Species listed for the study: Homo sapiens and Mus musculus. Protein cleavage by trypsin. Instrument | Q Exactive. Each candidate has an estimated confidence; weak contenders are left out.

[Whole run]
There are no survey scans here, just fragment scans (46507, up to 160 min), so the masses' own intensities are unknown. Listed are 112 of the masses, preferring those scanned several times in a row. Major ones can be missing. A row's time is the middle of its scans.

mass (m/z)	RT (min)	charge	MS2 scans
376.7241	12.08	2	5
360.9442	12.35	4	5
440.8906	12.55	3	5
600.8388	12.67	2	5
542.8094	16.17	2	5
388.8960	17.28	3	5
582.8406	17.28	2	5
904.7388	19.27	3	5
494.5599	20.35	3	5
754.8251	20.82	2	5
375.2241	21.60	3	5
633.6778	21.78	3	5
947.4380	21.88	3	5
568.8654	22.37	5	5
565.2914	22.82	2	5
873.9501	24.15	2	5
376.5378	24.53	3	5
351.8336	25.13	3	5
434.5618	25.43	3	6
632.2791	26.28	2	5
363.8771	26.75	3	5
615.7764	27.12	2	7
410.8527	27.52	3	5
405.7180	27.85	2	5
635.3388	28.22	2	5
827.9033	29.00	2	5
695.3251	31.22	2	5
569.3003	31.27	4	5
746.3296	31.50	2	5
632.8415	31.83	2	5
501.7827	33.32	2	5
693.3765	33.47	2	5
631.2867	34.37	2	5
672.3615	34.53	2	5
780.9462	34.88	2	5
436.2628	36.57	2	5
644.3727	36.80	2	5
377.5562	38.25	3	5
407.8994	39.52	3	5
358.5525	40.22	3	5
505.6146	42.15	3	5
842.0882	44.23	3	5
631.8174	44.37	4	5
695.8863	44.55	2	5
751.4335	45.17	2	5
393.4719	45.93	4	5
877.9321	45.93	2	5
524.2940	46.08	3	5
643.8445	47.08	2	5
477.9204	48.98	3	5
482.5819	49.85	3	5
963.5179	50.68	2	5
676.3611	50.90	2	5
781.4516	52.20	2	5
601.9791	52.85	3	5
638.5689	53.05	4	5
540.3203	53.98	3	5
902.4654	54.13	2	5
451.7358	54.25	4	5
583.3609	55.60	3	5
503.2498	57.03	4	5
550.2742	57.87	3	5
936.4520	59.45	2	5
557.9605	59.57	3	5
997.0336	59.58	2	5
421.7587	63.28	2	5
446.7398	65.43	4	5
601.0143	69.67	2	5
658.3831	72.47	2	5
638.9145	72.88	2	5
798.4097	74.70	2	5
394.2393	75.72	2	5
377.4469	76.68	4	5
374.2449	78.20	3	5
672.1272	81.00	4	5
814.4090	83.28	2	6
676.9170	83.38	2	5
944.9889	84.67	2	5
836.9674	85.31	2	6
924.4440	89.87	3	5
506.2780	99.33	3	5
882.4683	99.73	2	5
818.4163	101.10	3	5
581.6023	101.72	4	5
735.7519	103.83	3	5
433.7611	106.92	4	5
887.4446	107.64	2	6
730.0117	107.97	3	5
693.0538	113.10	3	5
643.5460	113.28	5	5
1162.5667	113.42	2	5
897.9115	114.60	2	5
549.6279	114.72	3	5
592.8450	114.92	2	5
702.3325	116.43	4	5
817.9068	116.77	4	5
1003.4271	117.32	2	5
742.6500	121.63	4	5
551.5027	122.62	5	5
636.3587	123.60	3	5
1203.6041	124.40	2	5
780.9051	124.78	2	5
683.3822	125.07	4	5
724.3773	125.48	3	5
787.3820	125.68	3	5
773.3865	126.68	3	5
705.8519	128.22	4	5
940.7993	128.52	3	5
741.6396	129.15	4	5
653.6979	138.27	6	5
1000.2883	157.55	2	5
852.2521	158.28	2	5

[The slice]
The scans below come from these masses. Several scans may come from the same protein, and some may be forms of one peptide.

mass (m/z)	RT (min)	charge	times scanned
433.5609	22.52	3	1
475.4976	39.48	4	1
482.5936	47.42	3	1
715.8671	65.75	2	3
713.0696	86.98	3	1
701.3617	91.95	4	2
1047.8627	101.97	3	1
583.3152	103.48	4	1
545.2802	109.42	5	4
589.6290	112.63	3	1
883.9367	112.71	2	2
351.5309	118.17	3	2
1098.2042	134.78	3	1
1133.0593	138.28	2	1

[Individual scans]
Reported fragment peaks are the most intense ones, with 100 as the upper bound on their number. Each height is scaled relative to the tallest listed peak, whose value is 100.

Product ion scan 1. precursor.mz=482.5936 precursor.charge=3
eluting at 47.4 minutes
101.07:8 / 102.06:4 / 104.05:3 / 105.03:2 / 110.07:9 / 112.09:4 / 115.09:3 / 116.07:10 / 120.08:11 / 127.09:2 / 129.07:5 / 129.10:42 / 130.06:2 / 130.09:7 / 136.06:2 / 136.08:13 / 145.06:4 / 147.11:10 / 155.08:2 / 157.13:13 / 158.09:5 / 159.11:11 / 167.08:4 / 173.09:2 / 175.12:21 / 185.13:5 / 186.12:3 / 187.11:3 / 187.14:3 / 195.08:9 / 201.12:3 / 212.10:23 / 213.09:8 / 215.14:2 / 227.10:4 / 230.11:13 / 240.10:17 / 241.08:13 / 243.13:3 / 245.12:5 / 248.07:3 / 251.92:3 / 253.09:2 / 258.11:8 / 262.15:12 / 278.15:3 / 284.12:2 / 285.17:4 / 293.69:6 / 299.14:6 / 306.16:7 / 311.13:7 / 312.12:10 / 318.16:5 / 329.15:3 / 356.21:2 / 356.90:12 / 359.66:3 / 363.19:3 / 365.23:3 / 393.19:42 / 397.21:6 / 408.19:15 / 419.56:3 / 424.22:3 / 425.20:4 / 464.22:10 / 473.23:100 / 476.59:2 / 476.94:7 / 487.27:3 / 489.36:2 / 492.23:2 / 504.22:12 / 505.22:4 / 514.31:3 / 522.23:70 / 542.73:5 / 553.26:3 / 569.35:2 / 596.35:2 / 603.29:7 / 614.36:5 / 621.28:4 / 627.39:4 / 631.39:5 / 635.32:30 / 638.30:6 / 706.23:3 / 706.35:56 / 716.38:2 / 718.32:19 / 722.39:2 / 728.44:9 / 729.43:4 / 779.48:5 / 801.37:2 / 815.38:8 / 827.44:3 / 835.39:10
Assignments:
ion	m/z
y1	147.11
y3	363.19
y4	492.23
y5	621.28
y6	718.32
y6++	359.66
y7	815.38
y7++	408.19
b2++	129.10
b5	631.39
b6	728.44
y1-NH3	130.09
y3-H2O++	173.09
b5-NH3	614.36
b6-NH3++	356.21
prec-H2O+++	476.59
Imm-E	102.06
Imm-F	120.08
Best candidate: KKLFNPPEESEK, 0.99

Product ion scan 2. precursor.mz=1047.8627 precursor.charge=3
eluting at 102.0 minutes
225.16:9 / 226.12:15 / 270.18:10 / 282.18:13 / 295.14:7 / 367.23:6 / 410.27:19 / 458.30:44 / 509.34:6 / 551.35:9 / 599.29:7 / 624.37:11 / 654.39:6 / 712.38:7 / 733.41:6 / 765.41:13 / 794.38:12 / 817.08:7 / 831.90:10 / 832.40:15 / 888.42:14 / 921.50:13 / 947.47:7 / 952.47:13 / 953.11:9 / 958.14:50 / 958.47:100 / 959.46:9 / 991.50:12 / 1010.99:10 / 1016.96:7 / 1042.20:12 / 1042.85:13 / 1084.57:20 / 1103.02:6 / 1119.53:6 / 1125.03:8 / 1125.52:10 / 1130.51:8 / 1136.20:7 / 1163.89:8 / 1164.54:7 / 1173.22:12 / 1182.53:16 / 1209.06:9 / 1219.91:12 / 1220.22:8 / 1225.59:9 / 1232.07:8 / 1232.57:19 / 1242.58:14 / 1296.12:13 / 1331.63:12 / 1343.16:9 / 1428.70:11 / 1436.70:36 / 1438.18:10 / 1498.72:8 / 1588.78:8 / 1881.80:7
Assignments:
ion	m/z
y4	458.30
y7	765.41
y9	921.50
y10	1084.57
y20++	1125.03
y21++	1182.53
y22++	1232.07
y23++	1296.12
y24++	1331.63
y26++	1436.70
y26+++	958.14
b3	270.18
b4	367.23
b6	551.35
int PLA	282.18
int PLAK	410.27
int PLAKVD	624.37
y26+++ isotope	958.47
y22++ isotope	1232.57
Best candidate: GIVPLAKVDC(cam)TANTNTC(cam)NKYGVSGYPTLK, 0.90

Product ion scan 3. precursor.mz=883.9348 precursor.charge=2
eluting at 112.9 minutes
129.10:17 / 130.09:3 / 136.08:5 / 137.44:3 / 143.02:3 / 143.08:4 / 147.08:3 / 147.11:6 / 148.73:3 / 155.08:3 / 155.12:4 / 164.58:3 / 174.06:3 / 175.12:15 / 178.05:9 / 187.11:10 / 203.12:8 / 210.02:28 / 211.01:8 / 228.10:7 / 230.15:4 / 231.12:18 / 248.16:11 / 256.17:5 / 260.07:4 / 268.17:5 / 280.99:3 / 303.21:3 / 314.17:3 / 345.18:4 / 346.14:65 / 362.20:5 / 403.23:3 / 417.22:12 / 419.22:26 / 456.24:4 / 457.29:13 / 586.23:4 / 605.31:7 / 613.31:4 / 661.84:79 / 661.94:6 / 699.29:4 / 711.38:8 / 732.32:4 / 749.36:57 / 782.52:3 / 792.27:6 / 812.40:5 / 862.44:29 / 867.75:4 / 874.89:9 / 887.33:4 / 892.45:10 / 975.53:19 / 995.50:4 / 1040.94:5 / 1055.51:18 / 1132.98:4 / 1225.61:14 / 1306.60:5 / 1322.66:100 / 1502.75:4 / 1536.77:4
Assignments:
ion	m/z
y1	175.12
y2	303.21
y7	892.45
y8	1055.51
y10	1225.61
y10++	613.31
y11	1322.66
y11++	661.84
y12++	711.38
y13	1536.77
b2	231.12
b3	346.14
a2	203.12
int PG	155.08
int PGL	268.17
Imm-Y	136.08
Best candidate: VMDVPGLYC(cam)SGWVKR, 0.90

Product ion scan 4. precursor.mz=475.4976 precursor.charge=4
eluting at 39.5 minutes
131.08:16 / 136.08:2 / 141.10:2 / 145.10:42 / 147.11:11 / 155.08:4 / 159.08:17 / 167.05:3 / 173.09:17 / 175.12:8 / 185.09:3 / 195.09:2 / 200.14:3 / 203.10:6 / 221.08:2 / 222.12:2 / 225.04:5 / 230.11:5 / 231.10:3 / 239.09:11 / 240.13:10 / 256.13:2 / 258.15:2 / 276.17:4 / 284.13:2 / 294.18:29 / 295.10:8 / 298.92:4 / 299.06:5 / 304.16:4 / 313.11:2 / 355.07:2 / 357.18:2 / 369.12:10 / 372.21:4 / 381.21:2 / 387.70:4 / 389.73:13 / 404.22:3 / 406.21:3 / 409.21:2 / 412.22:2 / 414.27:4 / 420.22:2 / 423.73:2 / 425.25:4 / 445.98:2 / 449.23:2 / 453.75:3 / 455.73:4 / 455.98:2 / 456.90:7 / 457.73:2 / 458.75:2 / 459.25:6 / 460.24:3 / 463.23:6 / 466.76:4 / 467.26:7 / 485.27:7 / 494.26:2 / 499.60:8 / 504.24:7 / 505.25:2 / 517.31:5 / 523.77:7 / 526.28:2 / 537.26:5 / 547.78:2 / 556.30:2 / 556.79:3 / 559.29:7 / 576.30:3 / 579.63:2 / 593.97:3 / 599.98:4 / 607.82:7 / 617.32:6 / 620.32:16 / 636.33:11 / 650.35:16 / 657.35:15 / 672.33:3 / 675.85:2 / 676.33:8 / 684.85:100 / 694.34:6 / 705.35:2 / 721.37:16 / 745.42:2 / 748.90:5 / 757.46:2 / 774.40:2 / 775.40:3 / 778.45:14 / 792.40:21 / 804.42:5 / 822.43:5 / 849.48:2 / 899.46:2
Assignments:
ion	m/z
y1	175.12
y4	420.22
y8++	423.73
y9++	459.25
y10++	523.77
y11++	559.29
y12++	607.82
y13++	636.33
y14++	684.85
y14+++	456.90
y15++	748.90
y15+++	499.60
y17+++	576.30
y18++	899.46
y18+++	599.98
b2	173.09
y14-H2O++	675.85
y14-NH3++	676.33
b2-H2O	155.08
b3-H2O	256.13
a2	145.10
int ASA	230.11
int EKPG	412.22
Best candidate: TATEKPGPAEAARQASASR, 0.99
Likely interfering peptide: TAKLQDFK, 2+, precursor 475.77. Ions: y1 147.11, y2 294.18, y3 409.21, b4 414.27, y4 537.26, y5 650.35, b6 657.35, y6 778.45, b7 804.42, y7 849.48

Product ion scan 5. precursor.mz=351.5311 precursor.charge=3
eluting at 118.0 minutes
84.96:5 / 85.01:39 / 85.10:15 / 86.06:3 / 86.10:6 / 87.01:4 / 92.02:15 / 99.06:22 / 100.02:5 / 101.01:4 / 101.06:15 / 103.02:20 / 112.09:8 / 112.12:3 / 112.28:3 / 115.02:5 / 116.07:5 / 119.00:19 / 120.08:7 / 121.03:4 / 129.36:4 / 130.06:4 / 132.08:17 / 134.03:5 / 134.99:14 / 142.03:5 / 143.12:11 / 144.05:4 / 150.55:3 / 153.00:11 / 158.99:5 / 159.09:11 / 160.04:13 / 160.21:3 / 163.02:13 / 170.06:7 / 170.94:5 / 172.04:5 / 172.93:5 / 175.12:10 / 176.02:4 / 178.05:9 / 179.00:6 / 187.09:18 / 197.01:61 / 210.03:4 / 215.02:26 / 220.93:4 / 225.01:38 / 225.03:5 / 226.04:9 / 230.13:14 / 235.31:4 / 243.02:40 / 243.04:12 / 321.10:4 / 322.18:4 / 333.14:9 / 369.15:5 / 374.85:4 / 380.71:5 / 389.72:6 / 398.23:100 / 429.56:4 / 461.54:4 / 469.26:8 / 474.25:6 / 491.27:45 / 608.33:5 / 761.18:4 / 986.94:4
Assignments:
ion	m/z
y1	175.12
y3	469.26
y6++	398.23
y7++	491.27
y4-NH3	608.33
y6-NH3++	389.72
a2	230.13
Imm-L/I	86.10
Imm-R-NH3	112.09
Imm-F	120.08
Imm-W	159.09
Best candidate: AWGLRFFR, 0.45; or none of these, 0.55

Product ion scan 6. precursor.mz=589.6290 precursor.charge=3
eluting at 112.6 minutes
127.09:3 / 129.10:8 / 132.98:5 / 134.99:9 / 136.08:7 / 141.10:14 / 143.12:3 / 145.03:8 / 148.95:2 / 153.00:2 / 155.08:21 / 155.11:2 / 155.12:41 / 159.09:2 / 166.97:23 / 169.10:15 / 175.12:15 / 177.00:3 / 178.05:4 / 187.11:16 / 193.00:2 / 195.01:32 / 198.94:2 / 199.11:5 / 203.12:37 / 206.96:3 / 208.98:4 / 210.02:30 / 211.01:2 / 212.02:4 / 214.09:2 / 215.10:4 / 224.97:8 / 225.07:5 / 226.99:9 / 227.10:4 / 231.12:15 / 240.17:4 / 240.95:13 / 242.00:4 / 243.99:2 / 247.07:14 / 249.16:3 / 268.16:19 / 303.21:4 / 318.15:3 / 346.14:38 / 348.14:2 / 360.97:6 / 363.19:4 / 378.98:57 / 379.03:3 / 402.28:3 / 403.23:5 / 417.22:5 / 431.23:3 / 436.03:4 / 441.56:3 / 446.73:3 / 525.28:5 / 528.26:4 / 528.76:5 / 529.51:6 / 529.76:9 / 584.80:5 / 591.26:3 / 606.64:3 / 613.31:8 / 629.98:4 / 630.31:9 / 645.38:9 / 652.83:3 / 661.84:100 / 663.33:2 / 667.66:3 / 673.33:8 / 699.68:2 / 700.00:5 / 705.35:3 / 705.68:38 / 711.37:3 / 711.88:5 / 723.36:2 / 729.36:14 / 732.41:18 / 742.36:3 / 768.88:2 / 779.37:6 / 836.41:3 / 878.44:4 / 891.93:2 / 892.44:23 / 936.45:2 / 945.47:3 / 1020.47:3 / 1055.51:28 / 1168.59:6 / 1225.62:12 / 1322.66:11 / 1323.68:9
The same neutral mass as scan 3, at another charge and at about the same time. Recurring here: scan 3's y2, y7, y8, y10, y10++, y11, y11++ and y12++.
Assignments:
ion	m/z
y1	175.12
y2	303.21
y3	402.28
y5	645.38
y6	732.41
y7	892.44
y7++	446.73
y8	1055.51
y8++	528.26
y9	1168.59
y9++	584.80
y10	1225.62
y10++	613.31
y11	1322.66
y11++	661.84
y12++	711.37
y13++	768.88
b2	231.12
b3	346.14
y11-H2O++	652.83
a2	203.12
a3	318.15
int PGL	268.16
int PGLY	431.23
int PGLYC(cam)	591.26
Imm-Y	136.08
Imm-W	159.09
y8++ isotope	528.76
y12++ isotope	711.88
Best candidate: VMDVPGLYC(cam)SGWVKR, 0.99

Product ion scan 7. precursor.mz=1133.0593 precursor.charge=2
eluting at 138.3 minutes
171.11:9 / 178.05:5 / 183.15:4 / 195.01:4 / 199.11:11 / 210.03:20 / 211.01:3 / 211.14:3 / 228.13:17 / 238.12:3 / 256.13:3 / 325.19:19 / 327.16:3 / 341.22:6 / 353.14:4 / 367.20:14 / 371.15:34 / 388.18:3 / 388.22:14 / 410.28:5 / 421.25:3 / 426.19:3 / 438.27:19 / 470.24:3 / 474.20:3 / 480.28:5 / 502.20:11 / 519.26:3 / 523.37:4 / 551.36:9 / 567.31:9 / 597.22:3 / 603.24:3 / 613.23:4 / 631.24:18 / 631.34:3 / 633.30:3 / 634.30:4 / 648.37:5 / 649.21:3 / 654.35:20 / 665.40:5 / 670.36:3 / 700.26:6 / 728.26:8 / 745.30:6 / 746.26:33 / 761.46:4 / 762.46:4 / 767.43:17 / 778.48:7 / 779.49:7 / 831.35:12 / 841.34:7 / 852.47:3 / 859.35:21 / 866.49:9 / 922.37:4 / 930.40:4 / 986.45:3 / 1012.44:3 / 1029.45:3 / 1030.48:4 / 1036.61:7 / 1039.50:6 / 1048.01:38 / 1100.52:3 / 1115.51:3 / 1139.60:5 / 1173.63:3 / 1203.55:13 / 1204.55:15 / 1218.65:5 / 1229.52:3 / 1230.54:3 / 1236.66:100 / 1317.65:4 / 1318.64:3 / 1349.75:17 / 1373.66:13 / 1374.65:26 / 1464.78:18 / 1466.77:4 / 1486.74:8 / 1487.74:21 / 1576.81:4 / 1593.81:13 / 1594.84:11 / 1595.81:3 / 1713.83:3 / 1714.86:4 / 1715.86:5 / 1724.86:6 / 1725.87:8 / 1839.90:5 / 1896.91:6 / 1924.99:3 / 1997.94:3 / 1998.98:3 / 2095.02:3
Assignments:
ion	m/z
y3	367.20
y4	480.28
y5	567.31
y6	654.35
y7	767.43
y8	866.49
y10	1036.61
y11	1139.60
y12	1236.66
y13	1349.75
y14	1464.78
y15	1593.81
y16	1724.86
y17	1839.90
y18	1896.91
y19	1997.94
y20	2095.02
y20++	1048.01
b2	171.11
b10	1029.45
b12	1229.52
y12-H2O	1218.65
y15-NH3	1576.81
y20-NH3++	1039.50
int PTG-H2O	238.12
int PTG	256.13
int PTGD	371.15
int PCGLV	470.24
int PTGDM	502.20
int PTGDME	631.24
y16 isotope	1725.87
Best candidate: AVPTGDMEDLPCGLVLSSIGYK, 0.99

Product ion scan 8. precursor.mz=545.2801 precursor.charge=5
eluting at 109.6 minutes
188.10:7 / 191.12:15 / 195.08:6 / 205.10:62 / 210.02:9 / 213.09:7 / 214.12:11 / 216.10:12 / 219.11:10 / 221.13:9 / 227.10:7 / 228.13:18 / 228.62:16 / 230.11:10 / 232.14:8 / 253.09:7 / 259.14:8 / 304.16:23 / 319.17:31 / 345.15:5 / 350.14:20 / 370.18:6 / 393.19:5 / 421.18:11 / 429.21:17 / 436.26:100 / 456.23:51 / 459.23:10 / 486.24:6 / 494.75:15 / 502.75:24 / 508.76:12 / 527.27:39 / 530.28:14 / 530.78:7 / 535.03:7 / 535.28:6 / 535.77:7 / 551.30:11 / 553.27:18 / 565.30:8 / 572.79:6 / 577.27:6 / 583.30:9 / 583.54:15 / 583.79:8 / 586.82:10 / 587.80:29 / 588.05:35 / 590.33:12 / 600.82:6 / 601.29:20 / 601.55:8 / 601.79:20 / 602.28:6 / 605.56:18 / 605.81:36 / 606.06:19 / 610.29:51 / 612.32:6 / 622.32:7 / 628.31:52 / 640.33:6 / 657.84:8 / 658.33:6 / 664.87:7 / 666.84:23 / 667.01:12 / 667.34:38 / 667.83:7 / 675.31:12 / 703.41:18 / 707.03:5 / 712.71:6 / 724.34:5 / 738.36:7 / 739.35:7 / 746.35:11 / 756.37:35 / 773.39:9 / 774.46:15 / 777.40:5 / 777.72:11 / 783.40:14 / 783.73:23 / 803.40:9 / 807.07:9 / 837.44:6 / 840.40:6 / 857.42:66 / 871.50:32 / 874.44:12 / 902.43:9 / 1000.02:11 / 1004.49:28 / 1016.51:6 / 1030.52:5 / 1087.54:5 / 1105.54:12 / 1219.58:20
Assignments:
ion	m/z
y2	232.14
y3	319.17
y4	456.23
y4++	228.62
y5	527.27
y6	628.31
y7	756.37
y8	857.42
y8++	429.21
y9	1004.49
y9++	502.75
y10	1105.54
y10++	553.27
y11	1219.58
y11++	610.29
y12++	666.84
y14++	773.39
y15++	837.44
y18++	1000.02
y18+++	667.01
y19+++	712.71
y21+++	783.40
y22+++	807.07
b2	205.10
b3	304.16
b7	724.34
y7-H2O	738.36
y7-NH3	739.35
y7-NH3++	370.18
y11-H2O++	601.29
y12-H2O++	657.84
y12-NH3++	658.33
int NT-CO	188.10
int PD	213.09
int NV	214.12
int NT	216.10
int PE	227.10
int IN	228.13
int TQ	230.11
int DH	253.09
int PDH	350.14
int APDH	421.18
int PDHPEV	675.31
y21+++ isotope	783.73
Best candidate: FGVAPDHPEVKNVINTFTQTAHSGR, 0.99

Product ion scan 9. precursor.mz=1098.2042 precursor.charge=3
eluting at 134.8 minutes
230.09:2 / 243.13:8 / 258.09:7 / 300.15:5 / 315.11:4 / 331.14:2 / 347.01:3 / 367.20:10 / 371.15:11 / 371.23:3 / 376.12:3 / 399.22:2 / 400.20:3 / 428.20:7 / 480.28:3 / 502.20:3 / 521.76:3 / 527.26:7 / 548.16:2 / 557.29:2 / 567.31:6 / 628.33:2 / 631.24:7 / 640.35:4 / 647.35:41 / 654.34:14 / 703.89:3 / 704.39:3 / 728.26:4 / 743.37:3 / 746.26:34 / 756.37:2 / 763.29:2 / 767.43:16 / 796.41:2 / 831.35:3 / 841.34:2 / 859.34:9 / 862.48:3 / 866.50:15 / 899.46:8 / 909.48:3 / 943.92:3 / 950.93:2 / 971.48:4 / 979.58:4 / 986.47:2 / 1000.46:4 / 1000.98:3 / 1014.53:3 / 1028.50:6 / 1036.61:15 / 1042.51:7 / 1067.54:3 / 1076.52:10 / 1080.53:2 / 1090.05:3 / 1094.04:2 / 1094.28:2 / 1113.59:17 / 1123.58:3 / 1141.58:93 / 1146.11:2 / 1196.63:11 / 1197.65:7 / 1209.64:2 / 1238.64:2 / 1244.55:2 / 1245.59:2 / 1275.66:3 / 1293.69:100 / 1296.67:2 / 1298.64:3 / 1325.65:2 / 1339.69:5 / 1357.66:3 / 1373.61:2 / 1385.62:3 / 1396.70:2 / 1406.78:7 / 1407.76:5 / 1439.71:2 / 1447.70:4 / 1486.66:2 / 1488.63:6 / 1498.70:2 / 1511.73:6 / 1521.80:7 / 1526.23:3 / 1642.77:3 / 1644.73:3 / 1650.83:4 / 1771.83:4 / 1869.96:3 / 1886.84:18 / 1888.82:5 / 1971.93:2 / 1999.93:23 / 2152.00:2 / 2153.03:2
Compared with scan 7, this peptide measures about 1027.49 Da heavier. The peaks in common include that scan's y3, y4, y5, y6, y7, y8 and y10.
Assignments:
ion	m/z
y3	367.20
y4	480.28
y5	567.31
y6	654.34
y7	767.43
y8	866.50
y9	979.58
y10	1036.61
y11	1196.63
y12	1293.69
y12++	647.35
y13	1406.78
y13++	703.89
y14	1521.80
y15	1650.83
y20	2152.00
y20++	1076.52
y25++	1325.65
y27++	1447.70
b2	243.13
b3	300.15
b4	399.22
b9	971.48
b10	1042.51
b10++	521.76
b11	1141.58
b12	1238.64
b13	1339.69
b14	1396.70
b15	1511.73
b15++	756.37
b16	1642.77
b17	1771.83
b18	1886.84
b18++	943.92
b19	1999.93
b19++	1000.46
y12-H2O	1275.66
b11-H2O	1123.58
a4	371.23
a11	1113.59
a19	1971.93
int PC(cam)-CO	230.09
int PC(cam)	258.09
int PC(cam)G	315.11
int C(cam)GL	331.14
int PTGD	371.15
int DME	376.12
int LPC(cam)G	428.20
int PTGDM	502.20
int PC(cam)GLV	527.26
int PTGDME	631.24
int PC(cam)GLVL	640.35
y13++ isotope	704.39
Best candidate: LEGVDEATRAVPTGDMEDLPC(cam)GLVLSSIGYK, 0.99

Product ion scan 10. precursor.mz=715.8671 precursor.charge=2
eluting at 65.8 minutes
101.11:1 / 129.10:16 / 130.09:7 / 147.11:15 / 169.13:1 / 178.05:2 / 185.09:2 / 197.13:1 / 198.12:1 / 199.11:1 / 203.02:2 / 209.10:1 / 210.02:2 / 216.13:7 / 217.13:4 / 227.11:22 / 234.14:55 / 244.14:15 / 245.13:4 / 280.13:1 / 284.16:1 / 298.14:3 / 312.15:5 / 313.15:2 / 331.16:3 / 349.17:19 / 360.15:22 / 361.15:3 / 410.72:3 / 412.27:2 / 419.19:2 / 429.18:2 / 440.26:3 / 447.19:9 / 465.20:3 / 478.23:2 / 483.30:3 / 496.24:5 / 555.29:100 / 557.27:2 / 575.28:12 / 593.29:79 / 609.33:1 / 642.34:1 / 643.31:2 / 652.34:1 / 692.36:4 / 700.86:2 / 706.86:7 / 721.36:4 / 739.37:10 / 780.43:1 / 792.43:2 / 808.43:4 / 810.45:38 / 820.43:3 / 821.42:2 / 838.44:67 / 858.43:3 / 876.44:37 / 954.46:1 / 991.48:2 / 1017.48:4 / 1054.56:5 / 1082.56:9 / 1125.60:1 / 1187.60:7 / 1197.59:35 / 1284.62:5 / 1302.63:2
Assignments:
ion	m/z
y1	147.11
y2	234.14
y3	349.17
y4	496.24
y5	593.29
y6	692.36
y8	876.44
y9	991.48
y11	1187.60
b2	244.14
b4	440.26
b5	555.29
b6	652.34
b7	739.37
b8	838.44
b10	1082.56
b11	1197.59
b12	1284.62
y1-H2O	129.10
y1-NH3	130.09
y2-H2O	216.13
y3-H2O	331.16
y4-H2O	478.23
y5-H2O	575.28
y8-H2O	858.43
b2-NH3	227.11
b7-H2O	721.36
b8-H2O	820.43
b8-NH3	821.42
b8-H2O++	410.72
a4	412.27
a8	810.45
a10	1054.56
prec-H2O++	706.86
int PV-CO	169.13
int PS	185.09
int PV	197.13
int PSV	284.16
int PVD	312.15
int PFD	360.15
int PFDS	447.19
int PSVPFD	643.31
Imm-K	101.11
Best candidate: SRPVDPSVPFDSK, 0.99

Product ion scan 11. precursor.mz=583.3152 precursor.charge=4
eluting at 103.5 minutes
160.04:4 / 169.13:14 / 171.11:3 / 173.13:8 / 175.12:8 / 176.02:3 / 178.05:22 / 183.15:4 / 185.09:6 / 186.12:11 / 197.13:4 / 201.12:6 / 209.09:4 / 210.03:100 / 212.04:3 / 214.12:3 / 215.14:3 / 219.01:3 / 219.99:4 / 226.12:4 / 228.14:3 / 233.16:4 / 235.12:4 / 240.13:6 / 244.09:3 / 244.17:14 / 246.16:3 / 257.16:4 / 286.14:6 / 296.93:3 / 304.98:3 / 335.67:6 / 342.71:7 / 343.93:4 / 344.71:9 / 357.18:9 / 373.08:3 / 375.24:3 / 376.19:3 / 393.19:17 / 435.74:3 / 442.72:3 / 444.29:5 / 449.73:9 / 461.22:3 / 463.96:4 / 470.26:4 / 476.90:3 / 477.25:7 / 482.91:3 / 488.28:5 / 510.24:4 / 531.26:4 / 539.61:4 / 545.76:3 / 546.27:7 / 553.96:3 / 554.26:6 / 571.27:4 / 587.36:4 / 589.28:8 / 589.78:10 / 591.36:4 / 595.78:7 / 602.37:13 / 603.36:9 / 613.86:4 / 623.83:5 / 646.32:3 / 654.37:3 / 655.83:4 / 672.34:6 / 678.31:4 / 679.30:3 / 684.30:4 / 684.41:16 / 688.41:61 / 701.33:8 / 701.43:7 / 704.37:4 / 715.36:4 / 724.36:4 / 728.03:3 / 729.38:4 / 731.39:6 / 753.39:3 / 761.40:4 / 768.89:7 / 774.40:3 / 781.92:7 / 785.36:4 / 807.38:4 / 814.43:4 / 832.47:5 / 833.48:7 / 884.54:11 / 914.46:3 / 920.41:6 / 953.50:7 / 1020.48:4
Assignments:
ion	m/z
y1	175.12
y4	444.29
y5	591.36
y6	688.41
y6++	344.71
y8	884.54
b2	235.12
b5	571.27
b5++	286.14
b6++	335.67
b7	785.36
b7++	393.19
b8++	449.73
b9++	531.26
b10++	595.78
b12+++	482.91
y2-NH3	257.16
Best candidate: HPQAHVDIYEKQPVPFGLVR, 0.99

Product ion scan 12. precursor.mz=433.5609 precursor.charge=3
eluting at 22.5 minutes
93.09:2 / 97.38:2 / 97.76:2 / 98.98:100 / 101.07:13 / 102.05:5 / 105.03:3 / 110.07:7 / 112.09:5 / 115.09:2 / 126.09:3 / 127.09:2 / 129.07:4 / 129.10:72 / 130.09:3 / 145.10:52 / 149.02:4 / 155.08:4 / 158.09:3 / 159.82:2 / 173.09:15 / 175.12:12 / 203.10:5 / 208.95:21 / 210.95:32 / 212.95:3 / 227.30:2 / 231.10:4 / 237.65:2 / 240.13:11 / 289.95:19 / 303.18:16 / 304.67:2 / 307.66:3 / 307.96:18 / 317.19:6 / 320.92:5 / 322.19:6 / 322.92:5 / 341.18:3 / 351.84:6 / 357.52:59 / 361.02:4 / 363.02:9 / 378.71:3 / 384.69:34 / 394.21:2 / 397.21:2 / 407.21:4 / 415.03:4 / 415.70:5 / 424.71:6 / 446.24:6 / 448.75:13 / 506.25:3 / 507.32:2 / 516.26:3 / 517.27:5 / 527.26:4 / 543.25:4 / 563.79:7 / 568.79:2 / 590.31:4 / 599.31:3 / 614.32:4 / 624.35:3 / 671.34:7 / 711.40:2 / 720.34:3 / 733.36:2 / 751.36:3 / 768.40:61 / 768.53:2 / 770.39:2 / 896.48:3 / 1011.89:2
Compared with scan 4, the neutral mass is about 600.30 Da lighter. Recurring here: scan 4's b2 and y1. Moved by the same mass, divided by the ion's charge: scan 4's y12++ to 307.66 (y6++ here), y15++ to 448.75 (y9++ here), y18++ to 599.31 (y12++ here).
Assignments:
ion	m/z
y1	175.12
y3	317.19
y4	446.24
y5	517.27
y6	614.32
y6++	307.66
y7	671.34
y8	768.40
y9	896.48
y9++	448.75
y11++	563.79
y12++	599.31
b2	173.09
b11++	527.26
y1-NH3	158.09
y8-NH3	751.36
y12-H2O++	590.31
b2-H2O	155.08
a2	145.10
Imm-E	102.05
Imm-R-NH3	112.09
Best candidate: TATEKPGPAEAAR, 0.99

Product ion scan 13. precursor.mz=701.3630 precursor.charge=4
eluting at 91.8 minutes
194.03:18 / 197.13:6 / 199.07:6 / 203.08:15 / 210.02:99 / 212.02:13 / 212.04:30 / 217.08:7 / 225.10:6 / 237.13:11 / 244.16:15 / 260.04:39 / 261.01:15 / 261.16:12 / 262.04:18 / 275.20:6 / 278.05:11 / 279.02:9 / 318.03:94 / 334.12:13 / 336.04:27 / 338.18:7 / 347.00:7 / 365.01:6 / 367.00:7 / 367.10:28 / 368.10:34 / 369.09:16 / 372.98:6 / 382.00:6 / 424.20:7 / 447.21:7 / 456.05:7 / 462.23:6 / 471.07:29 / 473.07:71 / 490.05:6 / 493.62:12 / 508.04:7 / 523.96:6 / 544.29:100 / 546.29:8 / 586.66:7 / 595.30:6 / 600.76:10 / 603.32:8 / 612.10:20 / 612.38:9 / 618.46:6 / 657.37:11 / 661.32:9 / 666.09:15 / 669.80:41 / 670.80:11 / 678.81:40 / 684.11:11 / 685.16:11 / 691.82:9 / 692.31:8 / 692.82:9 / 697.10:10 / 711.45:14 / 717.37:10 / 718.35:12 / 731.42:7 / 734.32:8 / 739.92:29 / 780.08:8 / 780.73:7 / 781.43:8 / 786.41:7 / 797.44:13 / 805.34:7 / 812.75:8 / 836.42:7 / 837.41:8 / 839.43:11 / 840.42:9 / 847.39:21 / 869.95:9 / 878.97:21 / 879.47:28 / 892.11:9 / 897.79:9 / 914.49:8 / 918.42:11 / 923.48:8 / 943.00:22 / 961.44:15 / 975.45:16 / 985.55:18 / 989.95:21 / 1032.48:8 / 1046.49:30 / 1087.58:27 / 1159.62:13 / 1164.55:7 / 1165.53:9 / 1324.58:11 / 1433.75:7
Assignments:
ion	m/z
y2	275.20
y5	612.38
y6	711.45
y14++	739.92
y14+++	493.62
y15++	797.44
y16++	878.97
y17++	914.49
y18++	943.00
b2	261.16
b6	718.35
b7	847.39
b7++	424.20
b8	918.42
b9	975.45
b10	1046.49
b12	1324.58
b18++	961.44
b19++	989.95
y14-NH3++	731.42
y16-H2O++	869.95
prec-NH3++++	697.10
y16++ isotope	879.47
Best candidate: IFRDGEEAGAYDGPRTADGIVSHLKK, 0.99

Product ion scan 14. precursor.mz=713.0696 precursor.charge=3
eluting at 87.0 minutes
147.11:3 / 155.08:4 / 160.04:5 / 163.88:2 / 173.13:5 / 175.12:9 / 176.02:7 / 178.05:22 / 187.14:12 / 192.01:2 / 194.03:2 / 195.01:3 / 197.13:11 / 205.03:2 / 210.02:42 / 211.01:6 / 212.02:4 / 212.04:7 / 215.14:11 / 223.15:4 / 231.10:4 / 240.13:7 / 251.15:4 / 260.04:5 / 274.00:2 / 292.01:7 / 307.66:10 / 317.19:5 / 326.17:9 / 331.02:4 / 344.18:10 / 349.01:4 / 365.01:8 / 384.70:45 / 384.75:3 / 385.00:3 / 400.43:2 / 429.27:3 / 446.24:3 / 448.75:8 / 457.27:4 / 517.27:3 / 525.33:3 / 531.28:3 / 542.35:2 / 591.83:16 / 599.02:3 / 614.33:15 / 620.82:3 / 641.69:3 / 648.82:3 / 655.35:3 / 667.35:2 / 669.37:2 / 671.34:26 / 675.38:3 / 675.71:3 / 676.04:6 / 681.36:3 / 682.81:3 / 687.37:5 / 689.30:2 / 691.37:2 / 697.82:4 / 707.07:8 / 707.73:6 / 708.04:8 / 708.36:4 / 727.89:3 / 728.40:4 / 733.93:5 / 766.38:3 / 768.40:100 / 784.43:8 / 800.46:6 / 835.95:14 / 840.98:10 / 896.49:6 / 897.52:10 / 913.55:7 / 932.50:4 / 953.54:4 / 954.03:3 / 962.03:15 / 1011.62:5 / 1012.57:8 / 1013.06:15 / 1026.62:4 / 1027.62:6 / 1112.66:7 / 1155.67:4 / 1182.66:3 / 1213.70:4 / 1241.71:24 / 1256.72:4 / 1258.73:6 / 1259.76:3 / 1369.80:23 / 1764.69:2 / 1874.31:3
Relative to scan 12, the neutral mass is about 838.53 Da heavier. The peaks in common include scan 12's y4, y5, y6, y6++, y7, y8, y9 and y9++. Moved by the same mass: that scan's b2 to 1011.62 (b9 here).
Assignments:
ion	m/z
y1	175.12
y3	317.19
y4	446.24
y5	517.27
y6	614.33
y6++	307.66
y7	671.34
y8	768.40
y8++	384.70
y9	896.49
y9++	448.75
y14++	727.89
y15++	784.43
y16++	840.98
y17++	897.52
y18++	962.03
y18+++	641.69
y19++	1012.57
y19+++	675.38
b2	215.14
b3	344.18
b4	457.27
b9	1011.62
b10	1112.66
b11	1241.71
b12	1369.80
b13++	733.93
y18-NH3++	953.54
b2-H2O	197.13
b3-H2O	326.17
a2	187.14
a4	429.27
prec-H2O+++	707.07
int PG	155.08
int TE	231.10
y14++ isotope	728.40
Best candidate: LTELLLRTATEKPGPAEAAR, 0.99

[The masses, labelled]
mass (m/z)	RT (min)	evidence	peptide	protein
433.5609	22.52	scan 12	TATEKPGPAEAAR	FDXR
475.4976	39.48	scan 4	TATEKPGPAEAARQASASR	FDXR
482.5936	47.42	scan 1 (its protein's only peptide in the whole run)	KKLFNPPEESEK	CMC2 (rests on one peptide)
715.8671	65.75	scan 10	SRPVDPSVPFDSK	FDXR
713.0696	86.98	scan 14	LTELLLRTATEKPGPAEAAR	FDXR
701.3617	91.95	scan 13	IFRDGEEAGAYDGPRTADGIVSHLKK	PDIA3
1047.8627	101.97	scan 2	GIVPLAKVDC(cam)TANTNTC(cam)NKYGVSGYPTLK	PDIA3
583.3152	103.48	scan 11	HPQAHVDIYEKQPVPFGLVR	FDXR
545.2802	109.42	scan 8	FGVAPDHPEVKNVINTFTQTAHSGR	FDXR
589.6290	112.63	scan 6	VMDVPGLYC(cam)SGWVKR	FDXR
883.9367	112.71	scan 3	VMDVPGLYC(cam)SGWVKR	FDXR
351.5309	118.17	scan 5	AWGLRFFR (only a guess)	FDXR, if the peptide is right
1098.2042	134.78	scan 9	LEGVDEATRAVPTGDMEDLPC(cam)GLVLSSIGYK	FDXR
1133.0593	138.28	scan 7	AVPTGDMEDLPCGLVLSSIGYK	FDXR

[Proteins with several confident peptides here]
- Scans 2 and 13: 2 peptides of Protein disulfide-isomerase A3 (PDIA3, P30101). These scans cover residues 76-130 of its 505 residues.
- Scans 3, 4, 6, 7, 8, 9, 10, 11, 12 and 14: 9 peptides of NADPH:adrenodoxin oxidoreductase, mitochondrial (FDXR, P22570). These scans cover residues 60-104, 276-301, 333-376 and 387-401 of its 491 residues. Scan 5 may belong here too.